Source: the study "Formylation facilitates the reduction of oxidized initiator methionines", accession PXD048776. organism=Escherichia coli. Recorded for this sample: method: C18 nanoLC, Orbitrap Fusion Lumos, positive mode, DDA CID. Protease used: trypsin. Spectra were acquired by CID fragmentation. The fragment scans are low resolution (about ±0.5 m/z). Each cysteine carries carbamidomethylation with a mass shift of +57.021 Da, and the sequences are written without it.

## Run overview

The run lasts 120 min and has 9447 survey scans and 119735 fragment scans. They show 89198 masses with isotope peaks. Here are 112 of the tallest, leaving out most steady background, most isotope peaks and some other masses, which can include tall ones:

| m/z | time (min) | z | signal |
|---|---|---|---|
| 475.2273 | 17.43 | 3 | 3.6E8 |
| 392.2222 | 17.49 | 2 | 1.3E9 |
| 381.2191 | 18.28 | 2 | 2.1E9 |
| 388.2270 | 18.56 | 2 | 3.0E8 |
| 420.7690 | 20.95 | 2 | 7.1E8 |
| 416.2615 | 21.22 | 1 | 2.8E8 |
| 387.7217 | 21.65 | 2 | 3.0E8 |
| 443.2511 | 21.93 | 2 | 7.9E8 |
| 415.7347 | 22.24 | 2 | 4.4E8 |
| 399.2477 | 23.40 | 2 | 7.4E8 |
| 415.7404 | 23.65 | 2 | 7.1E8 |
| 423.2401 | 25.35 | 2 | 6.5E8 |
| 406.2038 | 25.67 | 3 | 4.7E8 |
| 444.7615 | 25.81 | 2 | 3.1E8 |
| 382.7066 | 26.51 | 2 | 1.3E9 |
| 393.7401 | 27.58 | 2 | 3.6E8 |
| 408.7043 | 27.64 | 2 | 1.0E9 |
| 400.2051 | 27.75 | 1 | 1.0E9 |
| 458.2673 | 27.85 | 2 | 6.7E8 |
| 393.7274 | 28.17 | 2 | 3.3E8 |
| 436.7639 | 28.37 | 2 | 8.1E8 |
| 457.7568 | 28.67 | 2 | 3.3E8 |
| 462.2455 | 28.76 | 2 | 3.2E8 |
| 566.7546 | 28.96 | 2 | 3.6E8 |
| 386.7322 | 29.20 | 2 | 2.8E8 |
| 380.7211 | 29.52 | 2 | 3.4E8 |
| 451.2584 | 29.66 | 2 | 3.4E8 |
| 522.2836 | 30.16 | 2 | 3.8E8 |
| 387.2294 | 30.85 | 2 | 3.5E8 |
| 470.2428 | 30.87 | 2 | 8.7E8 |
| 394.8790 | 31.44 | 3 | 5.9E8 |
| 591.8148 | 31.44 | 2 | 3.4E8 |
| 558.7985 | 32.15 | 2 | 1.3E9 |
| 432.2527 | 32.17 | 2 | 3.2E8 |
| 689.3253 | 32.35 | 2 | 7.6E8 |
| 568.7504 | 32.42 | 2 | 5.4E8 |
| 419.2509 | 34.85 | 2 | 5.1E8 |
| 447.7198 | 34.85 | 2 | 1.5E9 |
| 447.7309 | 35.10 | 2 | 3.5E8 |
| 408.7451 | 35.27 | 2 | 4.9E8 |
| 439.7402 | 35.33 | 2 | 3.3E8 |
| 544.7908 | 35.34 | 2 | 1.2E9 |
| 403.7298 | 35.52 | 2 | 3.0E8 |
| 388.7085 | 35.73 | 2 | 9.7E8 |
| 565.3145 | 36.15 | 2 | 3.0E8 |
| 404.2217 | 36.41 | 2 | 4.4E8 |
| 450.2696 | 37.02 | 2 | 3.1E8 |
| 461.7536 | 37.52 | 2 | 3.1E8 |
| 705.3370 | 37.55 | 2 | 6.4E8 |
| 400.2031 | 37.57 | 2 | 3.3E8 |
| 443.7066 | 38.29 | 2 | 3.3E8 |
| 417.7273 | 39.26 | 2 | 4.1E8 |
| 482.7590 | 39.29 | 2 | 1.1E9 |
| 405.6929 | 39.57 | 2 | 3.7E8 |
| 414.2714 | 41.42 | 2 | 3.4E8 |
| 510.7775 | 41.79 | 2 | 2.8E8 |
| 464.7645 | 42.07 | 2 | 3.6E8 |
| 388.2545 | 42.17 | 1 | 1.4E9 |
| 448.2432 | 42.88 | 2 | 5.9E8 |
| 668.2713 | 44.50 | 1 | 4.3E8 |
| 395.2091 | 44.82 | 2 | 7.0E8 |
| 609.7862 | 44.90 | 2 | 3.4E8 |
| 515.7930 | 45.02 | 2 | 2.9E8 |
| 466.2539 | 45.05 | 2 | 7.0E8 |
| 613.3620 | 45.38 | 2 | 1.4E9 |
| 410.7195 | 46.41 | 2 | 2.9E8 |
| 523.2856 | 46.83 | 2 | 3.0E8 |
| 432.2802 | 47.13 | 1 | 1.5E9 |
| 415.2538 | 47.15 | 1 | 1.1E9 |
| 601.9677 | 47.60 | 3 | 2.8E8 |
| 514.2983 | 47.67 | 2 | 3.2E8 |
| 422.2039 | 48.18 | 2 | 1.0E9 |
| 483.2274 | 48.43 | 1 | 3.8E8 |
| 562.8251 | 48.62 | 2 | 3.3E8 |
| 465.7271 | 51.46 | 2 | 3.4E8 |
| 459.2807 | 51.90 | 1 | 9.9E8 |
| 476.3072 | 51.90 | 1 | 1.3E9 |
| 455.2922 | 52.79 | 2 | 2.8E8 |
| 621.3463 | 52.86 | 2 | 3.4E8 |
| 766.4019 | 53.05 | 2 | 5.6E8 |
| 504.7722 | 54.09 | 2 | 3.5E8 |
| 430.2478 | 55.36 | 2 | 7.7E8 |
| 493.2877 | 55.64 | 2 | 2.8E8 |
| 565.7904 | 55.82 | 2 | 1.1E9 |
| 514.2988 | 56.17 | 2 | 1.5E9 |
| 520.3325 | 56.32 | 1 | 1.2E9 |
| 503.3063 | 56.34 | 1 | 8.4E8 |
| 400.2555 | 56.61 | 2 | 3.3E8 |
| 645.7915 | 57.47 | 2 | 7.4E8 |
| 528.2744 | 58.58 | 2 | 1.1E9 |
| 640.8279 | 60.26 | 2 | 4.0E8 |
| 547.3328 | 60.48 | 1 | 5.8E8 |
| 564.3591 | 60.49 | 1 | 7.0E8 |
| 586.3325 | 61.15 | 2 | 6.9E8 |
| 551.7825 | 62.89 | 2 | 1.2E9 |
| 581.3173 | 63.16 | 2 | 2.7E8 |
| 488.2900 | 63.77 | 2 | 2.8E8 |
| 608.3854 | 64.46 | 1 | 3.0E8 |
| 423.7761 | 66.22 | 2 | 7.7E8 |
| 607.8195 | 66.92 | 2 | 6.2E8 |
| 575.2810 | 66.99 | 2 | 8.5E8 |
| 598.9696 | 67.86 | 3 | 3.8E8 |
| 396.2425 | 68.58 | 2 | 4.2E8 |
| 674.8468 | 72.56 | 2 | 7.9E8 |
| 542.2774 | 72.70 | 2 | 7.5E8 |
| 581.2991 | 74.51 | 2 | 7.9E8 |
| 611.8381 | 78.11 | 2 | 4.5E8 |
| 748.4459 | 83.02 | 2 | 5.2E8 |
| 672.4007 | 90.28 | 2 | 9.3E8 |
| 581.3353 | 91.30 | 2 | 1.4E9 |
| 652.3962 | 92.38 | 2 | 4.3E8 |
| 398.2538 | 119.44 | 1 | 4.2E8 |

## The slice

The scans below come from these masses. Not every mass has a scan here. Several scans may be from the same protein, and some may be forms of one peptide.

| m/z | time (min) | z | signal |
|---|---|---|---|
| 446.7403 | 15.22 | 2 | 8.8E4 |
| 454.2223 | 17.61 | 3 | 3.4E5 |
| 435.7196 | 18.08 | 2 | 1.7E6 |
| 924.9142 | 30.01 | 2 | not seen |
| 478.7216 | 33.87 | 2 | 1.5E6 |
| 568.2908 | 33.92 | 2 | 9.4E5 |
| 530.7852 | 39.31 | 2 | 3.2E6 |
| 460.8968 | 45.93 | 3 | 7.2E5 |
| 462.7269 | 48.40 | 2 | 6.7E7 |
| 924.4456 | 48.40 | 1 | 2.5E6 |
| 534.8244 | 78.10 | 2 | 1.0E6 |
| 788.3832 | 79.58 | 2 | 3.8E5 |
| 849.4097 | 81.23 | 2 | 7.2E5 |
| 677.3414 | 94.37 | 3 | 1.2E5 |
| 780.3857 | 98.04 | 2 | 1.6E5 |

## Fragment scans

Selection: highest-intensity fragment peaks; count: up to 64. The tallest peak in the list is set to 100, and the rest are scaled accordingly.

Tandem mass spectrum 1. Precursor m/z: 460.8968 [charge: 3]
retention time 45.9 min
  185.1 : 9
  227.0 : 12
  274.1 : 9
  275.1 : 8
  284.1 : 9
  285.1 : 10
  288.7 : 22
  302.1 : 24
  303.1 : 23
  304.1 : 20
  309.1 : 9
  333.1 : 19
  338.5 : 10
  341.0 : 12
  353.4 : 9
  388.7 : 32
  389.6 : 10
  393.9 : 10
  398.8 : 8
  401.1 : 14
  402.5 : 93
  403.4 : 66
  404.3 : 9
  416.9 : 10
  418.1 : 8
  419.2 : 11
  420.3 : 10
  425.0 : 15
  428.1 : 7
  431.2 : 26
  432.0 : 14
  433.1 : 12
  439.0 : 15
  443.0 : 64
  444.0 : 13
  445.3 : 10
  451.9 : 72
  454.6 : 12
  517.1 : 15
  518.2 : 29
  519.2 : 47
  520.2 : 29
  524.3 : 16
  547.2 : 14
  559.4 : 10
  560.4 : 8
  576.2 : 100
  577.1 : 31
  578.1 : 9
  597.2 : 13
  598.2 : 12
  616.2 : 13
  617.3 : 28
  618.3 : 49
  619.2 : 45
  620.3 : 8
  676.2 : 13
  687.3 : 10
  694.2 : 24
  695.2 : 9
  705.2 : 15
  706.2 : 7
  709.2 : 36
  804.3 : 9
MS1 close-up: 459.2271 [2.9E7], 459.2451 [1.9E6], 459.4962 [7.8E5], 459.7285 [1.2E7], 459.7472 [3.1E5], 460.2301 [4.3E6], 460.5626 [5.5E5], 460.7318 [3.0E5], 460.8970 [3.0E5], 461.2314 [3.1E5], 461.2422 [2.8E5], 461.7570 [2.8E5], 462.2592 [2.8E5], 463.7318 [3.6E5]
Fragment matches: y3 at 333.1 | y4 at 519.2 | y5 at 576.2 | b6 at 705.2 | b6(2+) at 353.4 | b7 at 804.3 | b7(2+) at 402.5 | b8(2+) at 431.2 | b9(2+) at 524.3 | b4-17 at 428.1 | y5 isotope at 577.1 | b6 isotope at 706.2
Candidate: KNDSM(ox)LVGWASR with an M+1 precursor
ID confidence: firm

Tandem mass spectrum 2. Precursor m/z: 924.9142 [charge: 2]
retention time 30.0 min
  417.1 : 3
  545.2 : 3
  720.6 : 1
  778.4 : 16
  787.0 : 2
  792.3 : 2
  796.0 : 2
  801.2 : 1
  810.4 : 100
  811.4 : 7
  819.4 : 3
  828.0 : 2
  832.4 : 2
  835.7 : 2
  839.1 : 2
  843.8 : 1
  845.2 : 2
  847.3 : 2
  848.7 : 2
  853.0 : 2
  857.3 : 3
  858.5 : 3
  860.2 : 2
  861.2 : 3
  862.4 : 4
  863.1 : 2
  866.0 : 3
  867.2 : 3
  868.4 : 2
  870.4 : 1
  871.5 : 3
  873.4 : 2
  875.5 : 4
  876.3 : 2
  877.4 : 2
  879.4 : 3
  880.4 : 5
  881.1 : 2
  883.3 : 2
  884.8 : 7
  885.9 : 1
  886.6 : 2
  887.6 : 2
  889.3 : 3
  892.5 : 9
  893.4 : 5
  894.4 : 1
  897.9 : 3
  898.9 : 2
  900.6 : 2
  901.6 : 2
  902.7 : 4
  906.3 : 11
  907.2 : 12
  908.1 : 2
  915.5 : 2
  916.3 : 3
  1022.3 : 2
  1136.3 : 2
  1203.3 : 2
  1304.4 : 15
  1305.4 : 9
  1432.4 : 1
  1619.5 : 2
Fragment matches: y4 at 417.1 | y8 at 875.5 | y12 at 1304.4 | y15(2+) at 810.4 | b5 at 545.2 | y8-18 at 857.3 | y8-17 at 858.5 | y12 isotope at 1305.4
Candidate: TQPAM(ox)PANM(ox)ELTDGGQR
ID confidence: good

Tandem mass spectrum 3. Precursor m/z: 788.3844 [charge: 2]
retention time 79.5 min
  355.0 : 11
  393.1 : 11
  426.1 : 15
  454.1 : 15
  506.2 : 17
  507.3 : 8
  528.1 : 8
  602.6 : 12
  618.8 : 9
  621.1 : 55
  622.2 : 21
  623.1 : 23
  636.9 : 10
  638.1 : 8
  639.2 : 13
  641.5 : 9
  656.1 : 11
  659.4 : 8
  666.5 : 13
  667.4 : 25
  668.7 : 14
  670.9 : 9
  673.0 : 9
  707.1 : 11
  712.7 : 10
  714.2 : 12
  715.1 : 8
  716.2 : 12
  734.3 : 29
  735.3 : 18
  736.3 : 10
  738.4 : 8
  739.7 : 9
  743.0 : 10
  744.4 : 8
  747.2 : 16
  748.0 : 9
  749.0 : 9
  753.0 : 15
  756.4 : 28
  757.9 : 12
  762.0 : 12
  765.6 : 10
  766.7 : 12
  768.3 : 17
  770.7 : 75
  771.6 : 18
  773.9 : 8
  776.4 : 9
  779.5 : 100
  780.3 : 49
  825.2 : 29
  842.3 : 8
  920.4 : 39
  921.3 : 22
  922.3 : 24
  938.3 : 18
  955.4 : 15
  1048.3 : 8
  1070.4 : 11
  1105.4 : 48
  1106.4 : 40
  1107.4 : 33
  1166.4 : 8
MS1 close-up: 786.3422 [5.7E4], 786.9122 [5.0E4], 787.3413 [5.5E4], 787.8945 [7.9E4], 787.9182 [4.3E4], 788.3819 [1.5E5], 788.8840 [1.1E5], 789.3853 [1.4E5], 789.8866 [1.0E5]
Fragment matches: y3 at 393.1 | y4 at 506.2 | y5 at 621.1 | y6 at 734.3 | y7 at 920.4 | y8 at 1048.3 | y9 at 1105.4 | b6 at 528.1 | b7 at 656.1 | b8 at 842.3 | b9 at 955.4 | b10 at 1070.4 | b4-17 at 355.0 | b5-17 at 454.1 | b7-17 at 639.2 | b8-17 at 825.2 | b9-17 at 938.3 | b11-17 at 1166.4 | precursor-18(2+) at 779.5 | precursor-17(2+) at 780.3 | y5 isotope at 622.2 | y6 isotope at 735.3 | y7 isotope at 921.3 | y9 isotope at 1106.4
Candidate: QDAGVGQWIDLM(ox)AR
ID confidence: firm

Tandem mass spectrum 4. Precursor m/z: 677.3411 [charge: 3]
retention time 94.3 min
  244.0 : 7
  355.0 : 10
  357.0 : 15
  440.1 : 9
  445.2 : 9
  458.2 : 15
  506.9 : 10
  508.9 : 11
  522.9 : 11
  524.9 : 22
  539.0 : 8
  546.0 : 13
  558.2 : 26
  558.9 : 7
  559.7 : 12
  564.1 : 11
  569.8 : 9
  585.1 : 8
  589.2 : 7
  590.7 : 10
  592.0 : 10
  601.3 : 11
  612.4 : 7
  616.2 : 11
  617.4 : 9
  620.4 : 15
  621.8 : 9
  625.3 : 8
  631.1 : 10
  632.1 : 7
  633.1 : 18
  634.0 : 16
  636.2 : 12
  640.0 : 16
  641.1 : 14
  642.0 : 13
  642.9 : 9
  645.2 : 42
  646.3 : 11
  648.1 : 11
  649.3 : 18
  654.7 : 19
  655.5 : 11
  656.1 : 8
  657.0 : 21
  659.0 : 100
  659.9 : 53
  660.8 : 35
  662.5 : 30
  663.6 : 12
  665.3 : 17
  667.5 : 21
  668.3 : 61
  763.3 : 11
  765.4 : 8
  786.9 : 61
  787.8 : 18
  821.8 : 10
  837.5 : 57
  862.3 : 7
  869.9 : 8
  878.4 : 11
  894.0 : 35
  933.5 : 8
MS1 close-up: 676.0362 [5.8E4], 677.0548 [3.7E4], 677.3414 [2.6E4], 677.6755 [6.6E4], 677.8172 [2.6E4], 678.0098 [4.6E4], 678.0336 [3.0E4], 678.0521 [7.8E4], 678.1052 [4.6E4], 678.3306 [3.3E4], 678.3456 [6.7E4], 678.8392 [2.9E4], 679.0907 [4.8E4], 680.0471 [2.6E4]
Fragment matches: y5 at 616.2 | y6 at 763.3 | y7 at 862.3 | y9(2+) at 559.7 | y13(2+) at 786.9 | y14(2+) at 837.5 | y15(2+) at 894.0 | b3 at 244.0 | b4 at 357.0 | b5 at 458.2 | b11(2+) at 585.1 | b14(2+) at 765.4 | b15(2+) at 821.8 | b16(2+) at 878.4 | b5-18 at 440.1 | b12-18(2+) at 625.3
Candidate: DGALTPEEVQQVM(ox)DLLQK
ID confidence: good

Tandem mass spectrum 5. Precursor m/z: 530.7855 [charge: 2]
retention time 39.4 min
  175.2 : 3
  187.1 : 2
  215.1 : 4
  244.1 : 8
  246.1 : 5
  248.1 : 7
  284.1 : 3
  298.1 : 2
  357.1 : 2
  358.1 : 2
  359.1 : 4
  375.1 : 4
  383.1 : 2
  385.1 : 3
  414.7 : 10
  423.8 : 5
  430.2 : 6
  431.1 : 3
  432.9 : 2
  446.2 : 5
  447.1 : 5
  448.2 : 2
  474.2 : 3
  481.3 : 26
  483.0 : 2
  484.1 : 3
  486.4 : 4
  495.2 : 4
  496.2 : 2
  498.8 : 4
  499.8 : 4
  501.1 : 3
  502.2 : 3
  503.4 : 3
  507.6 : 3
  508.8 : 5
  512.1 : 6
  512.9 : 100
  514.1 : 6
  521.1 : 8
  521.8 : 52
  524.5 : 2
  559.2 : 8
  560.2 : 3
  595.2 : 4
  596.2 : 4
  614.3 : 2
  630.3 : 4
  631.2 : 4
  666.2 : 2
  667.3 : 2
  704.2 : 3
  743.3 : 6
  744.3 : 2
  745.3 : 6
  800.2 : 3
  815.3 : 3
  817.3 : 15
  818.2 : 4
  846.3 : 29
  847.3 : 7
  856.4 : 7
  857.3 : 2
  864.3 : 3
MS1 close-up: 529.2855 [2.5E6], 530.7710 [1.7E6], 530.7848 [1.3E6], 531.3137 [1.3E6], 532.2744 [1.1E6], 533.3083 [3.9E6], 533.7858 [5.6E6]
Fragment matches: y1 at 175.2 | y2 at 246.1 | y3 at 359.1 | y4 at 430.2 | y5 at 559.2 | y6 at 630.3 | y7 at 745.3 | y8 at 846.3 | b2 at 215.1 | b5 at 502.2 | b6 at 631.2 | b8 at 815.3 | y8-18(2+) at 414.7 | b3-18 at 298.1 | b5-18 at 484.1 | a2 at 187.1 | precursor-18(2+) at 521.8 | y5 isotope at 560.2 | y8 isotope at 847.3
Candidate: LTTDAEALAR
ID confidence: firm

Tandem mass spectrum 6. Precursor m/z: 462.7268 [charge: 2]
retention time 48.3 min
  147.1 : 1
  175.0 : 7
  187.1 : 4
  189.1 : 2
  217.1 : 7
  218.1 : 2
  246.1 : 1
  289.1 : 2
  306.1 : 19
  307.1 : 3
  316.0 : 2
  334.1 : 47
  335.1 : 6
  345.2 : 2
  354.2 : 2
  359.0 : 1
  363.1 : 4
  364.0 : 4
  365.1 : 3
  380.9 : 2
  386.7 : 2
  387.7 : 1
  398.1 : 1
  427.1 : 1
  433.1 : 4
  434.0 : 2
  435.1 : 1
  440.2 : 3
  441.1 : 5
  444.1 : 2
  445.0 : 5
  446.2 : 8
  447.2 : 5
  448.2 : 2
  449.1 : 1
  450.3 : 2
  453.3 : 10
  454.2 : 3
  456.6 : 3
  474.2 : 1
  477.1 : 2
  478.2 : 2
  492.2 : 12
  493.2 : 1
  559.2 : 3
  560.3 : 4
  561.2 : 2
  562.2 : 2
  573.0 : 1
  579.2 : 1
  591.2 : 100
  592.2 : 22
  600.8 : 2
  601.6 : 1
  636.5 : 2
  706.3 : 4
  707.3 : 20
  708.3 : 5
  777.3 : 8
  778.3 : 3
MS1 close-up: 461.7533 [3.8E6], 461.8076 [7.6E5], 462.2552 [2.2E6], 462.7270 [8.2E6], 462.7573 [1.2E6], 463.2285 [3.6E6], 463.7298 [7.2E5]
Fragment matches: y3 at 363.1 | y4 at 492.2 | y5 at 591.2 | y6 at 777.3 | b2 at 334.1 | b3 at 433.1 | b4 at 562.2 | b6 at 778.3 | a2 at 306.1 | precursor-18(2+) at 453.3 | y4 isotope at 493.2 | y5 isotope at 592.2
Candidate: FWVESEK
ID confidence: firm

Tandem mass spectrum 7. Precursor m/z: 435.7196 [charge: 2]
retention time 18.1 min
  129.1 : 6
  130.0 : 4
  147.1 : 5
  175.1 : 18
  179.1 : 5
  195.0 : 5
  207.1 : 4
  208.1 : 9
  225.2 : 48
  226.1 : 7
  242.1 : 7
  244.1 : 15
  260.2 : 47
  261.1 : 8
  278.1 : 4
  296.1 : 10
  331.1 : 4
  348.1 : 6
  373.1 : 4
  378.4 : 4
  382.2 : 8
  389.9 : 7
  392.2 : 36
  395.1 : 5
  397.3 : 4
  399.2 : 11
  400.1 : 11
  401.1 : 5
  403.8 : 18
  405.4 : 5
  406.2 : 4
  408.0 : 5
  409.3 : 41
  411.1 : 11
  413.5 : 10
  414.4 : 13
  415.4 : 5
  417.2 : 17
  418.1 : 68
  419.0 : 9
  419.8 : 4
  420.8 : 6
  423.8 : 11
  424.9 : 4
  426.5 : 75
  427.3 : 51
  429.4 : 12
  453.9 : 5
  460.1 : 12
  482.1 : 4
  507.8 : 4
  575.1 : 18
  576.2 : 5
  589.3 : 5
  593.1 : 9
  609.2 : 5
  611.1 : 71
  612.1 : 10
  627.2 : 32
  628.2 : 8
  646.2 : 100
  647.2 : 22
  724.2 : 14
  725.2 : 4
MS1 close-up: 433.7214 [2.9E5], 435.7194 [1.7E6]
Fragment matches: y1 at 147.1 | y2 at 260.2 | y4 at 460.1 | y5 at 575.1 | y6 at 646.2 | y7(2+) at 392.2 | b2 at 225.2 | b3 at 296.1 | b4 at 411.1 | b5 at 482.1 | b6 at 611.1 | b7 at 724.2 | y2-18 at 242.1 | b3-18 at 278.1 | b6-18 at 593.1 | precursor-18(2+) at 426.5 | y5 isotope at 576.2 | b6 isotope at 612.1 | y6 isotope at 647.2 | b7 isotope at 725.2
Candidate: SHADAELK
ID confidence: firm

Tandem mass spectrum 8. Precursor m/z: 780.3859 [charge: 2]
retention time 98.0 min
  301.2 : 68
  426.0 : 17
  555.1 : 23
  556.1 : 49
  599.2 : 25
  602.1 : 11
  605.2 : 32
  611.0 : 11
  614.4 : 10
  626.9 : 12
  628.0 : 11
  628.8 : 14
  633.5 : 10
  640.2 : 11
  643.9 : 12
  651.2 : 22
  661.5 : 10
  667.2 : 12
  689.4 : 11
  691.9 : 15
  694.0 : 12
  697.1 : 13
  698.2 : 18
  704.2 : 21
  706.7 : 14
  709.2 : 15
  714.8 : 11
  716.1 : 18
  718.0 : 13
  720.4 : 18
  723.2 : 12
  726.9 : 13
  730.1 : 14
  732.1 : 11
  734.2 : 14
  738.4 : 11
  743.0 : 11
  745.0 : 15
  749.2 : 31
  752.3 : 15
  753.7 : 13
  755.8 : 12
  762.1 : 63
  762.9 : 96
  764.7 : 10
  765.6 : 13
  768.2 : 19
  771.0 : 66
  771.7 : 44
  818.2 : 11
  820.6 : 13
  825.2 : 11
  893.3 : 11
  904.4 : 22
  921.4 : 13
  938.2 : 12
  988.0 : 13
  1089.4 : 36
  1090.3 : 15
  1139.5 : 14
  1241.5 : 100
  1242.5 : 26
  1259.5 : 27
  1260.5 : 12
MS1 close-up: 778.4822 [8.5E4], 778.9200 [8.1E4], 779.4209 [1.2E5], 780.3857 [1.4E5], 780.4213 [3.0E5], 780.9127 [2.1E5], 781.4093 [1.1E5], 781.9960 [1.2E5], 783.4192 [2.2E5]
Compared with scan 3, the neutral mass is about 16.00 Da lighter. Shifted by that mass: scan 3's y5 to 605.2, y7 to 904.4, y9 to 1089.4.
Fragment matches: y5 at 605.2 | y7 at 904.4 | y9 at 1089.4 | b8-17 at 825.2 | precursor-18(2+) at 771.0 | y9 isotope at 1090.3
Candidate: QDAGVGQWIDLMAR
ID confidence: good

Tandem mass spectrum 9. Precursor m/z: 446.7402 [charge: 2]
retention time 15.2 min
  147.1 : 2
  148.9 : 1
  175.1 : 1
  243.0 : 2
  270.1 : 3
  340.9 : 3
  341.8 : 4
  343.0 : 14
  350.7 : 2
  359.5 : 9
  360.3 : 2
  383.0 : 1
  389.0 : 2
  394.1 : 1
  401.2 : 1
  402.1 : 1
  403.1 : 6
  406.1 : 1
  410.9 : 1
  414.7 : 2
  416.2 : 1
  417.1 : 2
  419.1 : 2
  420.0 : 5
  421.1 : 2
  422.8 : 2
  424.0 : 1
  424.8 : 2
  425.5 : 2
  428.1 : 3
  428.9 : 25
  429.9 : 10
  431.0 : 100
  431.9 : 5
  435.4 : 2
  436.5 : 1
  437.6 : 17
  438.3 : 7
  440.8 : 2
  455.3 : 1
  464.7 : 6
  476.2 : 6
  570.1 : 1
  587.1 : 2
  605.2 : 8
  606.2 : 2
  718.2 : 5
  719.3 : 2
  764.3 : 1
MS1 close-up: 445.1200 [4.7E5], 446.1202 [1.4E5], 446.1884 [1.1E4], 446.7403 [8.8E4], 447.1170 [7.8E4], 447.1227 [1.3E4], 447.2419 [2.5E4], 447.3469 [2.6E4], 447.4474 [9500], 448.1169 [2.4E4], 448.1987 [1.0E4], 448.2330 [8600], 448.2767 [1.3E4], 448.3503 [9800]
Fragment matches: y4 at 476.2 | y5 at 605.2 | y6(2+) at 359.5 | y7(2+) at 403.1 | b4 at 417.1 | b3-18 at 270.1 | precursor-18(2+) at 437.6 | y5 isotope at 606.2
Candidate: SSLESNKK
ID confidence: firm

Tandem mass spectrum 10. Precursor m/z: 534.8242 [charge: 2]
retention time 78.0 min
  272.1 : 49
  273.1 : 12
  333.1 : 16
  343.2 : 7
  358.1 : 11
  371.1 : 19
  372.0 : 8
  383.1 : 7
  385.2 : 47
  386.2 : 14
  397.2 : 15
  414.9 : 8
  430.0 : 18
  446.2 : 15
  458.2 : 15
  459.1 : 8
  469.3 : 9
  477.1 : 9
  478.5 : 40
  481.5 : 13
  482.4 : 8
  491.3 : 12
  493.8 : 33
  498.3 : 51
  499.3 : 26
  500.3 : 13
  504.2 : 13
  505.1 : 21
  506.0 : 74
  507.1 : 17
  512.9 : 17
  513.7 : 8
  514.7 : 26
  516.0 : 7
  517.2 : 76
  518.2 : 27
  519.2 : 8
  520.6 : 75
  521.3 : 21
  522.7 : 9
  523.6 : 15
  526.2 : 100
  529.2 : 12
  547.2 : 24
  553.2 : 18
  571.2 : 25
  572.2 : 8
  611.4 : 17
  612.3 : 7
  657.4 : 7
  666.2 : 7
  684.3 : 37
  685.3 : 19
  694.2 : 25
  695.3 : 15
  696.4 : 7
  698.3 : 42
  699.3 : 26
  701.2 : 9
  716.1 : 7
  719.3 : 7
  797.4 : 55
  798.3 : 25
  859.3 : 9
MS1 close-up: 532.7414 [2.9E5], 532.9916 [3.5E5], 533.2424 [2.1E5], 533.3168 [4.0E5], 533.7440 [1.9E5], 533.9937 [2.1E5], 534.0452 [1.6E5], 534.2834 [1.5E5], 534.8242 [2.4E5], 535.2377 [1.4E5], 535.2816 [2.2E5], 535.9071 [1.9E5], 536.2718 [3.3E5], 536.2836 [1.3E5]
Fragment matches: y2 at 272.1 | y3 at 385.2 | y4 at 498.3 | y5 at 611.4 | y6 at 698.3 | b4 at 371.1 | b5 at 458.2 | b6 at 571.2 | b7 at 684.3 | b6-18 at 553.2 | b7-18 at 666.2 | a4 at 343.2 | y7 or b8 at 797.4 | y3 isotope at 386.2 | b6 isotope at 572.2 | y5 isotope at 612.3 | b7 isotope at 685.3
Candidate: GVDVSIILPR
ID confidence: firm

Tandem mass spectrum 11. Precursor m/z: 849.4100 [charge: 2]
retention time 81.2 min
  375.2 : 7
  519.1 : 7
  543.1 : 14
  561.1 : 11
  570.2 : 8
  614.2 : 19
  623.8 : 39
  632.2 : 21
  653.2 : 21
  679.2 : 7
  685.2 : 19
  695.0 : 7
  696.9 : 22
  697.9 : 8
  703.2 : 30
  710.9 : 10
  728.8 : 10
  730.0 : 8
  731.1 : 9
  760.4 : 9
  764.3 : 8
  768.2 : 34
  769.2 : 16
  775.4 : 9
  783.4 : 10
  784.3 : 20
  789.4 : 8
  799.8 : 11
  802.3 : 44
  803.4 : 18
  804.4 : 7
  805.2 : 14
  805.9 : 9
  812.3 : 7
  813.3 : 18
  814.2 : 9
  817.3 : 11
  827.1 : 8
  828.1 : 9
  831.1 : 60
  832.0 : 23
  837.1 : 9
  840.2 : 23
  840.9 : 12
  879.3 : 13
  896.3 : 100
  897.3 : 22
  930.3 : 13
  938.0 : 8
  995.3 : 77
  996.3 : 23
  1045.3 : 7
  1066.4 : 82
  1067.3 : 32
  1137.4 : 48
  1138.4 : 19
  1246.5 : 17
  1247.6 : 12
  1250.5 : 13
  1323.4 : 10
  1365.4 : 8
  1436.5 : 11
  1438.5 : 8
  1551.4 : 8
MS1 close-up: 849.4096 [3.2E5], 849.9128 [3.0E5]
Fragment matches: y3 at 375.2 | y5 at 653.2 | y6 at 768.2 | y7 at 896.3 | y8 at 995.3 | y9 at 1066.4 | y10 at 1137.4 | y11 at 1250.5 | y12 at 1365.4 | b6 at 561.1 | b7 at 632.2 | b8 at 703.2 | b9 at 802.3 | b10 at 930.3 | b11 at 1045.3 | b13 at 1323.4 | y7-17 at 879.3 | b6-18 at 543.1 | b7-18 at 614.2 | b8-18 at 685.2 | b9-18 at 784.3 | y13 or b14 at 1436.5 | precursor-18(2+) at 840.2 | y6 isotope at 769.2 | b9 isotope at 803.4 | y7 isotope at 897.3 | y8 isotope at 996.3 | y9 isotope at 1067.3 | y10 isotope at 1138.4
Candidate: GFGADLAAVQDDYISR
ID confidence: firm

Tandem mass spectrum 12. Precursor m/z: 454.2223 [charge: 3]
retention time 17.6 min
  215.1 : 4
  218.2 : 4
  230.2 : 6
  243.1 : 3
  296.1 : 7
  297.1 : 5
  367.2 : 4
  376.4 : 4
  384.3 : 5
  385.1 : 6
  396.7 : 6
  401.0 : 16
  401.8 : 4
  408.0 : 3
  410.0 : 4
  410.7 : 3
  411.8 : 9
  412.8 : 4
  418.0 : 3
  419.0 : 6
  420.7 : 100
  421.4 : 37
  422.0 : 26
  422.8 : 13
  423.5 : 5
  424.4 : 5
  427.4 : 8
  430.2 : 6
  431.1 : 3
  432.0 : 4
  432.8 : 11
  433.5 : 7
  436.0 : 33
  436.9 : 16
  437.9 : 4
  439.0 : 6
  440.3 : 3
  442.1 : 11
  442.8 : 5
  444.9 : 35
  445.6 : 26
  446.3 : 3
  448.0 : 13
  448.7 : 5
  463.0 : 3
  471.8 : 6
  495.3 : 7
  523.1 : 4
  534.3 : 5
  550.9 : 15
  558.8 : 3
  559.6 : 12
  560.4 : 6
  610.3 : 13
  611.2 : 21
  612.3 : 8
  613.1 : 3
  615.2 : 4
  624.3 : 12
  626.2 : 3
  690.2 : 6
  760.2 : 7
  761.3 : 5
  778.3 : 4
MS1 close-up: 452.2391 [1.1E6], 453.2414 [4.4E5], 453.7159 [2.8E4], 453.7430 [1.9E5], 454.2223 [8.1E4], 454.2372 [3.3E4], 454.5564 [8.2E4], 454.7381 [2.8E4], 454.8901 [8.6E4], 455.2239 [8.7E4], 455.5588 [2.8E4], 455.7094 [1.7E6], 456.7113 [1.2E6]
Fragment matches: y9(2+) at 559.6 | y10(2+) at 624.3 | b2 at 243.1 | b7(2+) at 420.7 | y9-18(2+) at 550.9
Candidate: LEEHKDSVM(ox)TR
ID confidence: good

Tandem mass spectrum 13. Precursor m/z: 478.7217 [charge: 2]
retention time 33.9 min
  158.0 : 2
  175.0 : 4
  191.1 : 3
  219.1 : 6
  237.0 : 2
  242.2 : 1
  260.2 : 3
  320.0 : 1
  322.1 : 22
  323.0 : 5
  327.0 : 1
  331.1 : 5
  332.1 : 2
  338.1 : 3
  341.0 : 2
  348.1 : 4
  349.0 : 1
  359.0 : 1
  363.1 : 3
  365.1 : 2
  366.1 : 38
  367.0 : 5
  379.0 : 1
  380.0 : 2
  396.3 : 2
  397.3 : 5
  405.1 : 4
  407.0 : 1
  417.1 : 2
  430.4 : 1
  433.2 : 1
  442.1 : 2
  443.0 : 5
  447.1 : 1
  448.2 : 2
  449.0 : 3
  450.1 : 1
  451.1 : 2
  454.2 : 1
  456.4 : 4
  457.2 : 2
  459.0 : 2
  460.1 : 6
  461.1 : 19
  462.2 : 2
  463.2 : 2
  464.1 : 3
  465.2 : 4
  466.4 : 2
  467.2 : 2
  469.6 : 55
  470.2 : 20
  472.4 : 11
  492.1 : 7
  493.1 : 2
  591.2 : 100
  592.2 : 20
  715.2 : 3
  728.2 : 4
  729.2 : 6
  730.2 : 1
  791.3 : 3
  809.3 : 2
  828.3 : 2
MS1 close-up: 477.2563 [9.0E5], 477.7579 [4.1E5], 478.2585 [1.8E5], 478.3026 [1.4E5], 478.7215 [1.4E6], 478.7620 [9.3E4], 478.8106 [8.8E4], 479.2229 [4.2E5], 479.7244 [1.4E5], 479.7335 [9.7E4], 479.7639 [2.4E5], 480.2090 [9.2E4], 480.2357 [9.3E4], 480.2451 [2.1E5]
Against scan 6, the neutral mass is about 31.99 Da heavier. The peaks in common include that scan's y3, y4 and y5. Shifted by that mass: scan 6's b2 to 366.1, b3 to 465.2, y6 to 809.3.
Fragment matches: y3 at 363.1 | y4 at 492.1 | y5 at 591.2 | y6 at 809.3 | b2 at 366.1 | b3 at 465.2 | y6-18 at 791.3 | b2-18 at 348.1 | a2 at 338.1 | precursor-18(2+) at 469.6 | b2 isotope at 367.0 | y4 isotope at 493.1 | y5 isotope at 592.2
Candidate: FW(diox)VESEK
ID confidence: good

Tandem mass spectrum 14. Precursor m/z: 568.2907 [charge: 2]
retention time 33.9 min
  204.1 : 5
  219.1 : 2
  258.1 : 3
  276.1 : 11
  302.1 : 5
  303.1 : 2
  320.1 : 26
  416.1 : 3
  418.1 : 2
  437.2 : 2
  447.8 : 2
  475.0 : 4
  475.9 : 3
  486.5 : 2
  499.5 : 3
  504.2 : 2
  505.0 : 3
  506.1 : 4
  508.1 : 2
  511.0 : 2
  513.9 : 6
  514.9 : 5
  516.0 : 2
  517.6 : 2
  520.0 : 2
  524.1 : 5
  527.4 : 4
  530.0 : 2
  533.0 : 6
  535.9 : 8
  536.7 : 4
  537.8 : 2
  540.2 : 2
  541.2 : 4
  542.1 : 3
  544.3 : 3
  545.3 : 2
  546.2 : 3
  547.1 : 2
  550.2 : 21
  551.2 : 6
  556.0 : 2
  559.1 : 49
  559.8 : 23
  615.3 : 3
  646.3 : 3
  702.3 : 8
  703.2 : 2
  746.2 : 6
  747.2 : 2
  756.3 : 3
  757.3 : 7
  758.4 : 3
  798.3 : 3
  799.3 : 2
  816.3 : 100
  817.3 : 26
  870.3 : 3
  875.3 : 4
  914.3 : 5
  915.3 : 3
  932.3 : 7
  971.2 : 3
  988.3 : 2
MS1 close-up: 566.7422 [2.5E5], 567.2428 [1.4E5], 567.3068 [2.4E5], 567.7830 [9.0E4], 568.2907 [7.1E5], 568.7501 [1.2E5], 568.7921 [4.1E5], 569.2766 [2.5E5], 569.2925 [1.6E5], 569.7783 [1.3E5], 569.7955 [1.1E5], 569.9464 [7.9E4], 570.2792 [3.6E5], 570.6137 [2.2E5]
Fragment matches: y2 at 204.1 | y5 at 544.3 | y6 at 615.3 | y7 at 702.3 | y8 at 816.3 | b2 at 320.1 | b8 at 932.3 | y8-18 at 798.3 | b2-18 at 302.1 | b4-17 at 504.2 | b8-18 at 914.3 | precursor-18(2+) at 559.1 | y8 isotope at 817.3
Candidate: TW(diox)NSAQLVGK
ID confidence: good

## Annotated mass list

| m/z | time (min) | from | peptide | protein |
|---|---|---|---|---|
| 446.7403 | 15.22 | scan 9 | SSLESNKK | ytfJ |
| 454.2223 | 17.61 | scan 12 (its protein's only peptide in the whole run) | LEEHKDSVM(ox)TR | rluA (rests on one peptide) |
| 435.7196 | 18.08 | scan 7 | SHADAELK | cysQ |
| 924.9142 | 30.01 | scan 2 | TQPAM(ox)PANM(ox)ELTDGGQR | lolB |
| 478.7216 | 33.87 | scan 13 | FW(diox)VESEK | rpmB |
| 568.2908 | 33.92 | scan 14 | TW(diox)NSAQLVGK | ytfJ |
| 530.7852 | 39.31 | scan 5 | LTTDAEALAR | yhaJ |
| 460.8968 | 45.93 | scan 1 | KNDSM(ox)LVGWASR with an M+1 precursor | clsA |
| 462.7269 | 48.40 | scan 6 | FWVESEK | rpmB |
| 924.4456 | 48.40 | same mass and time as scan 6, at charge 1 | FWVESEK | rpmB |
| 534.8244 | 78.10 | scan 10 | GVDVSIILPR | clsA |
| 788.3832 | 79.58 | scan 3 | QDAGVGQWIDLM(ox)AR | clsA |
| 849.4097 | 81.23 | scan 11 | GFGADLAAVQDDYISR | clsA |
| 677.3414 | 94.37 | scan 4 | DGALTPEEVQQVM(ox)DLLQK | ytfJ |
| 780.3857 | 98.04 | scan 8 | QDAGVGQWIDLMAR | clsA |

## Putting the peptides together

- Scans 1, 3, 8, 10 and 11: 4 peptides of Cardiolipin synthase A (clsA, P0A6H8). These scans cover residues 250-263, 361-382 and 441-456 of its 486 residues.
- Scans 4, 9 and 14: 3 peptides of Uncharacterized protein YtfJ (ytfJ, P39187). These scans cover residues 51-60, 115-122 and 164-181 of its 184 residues.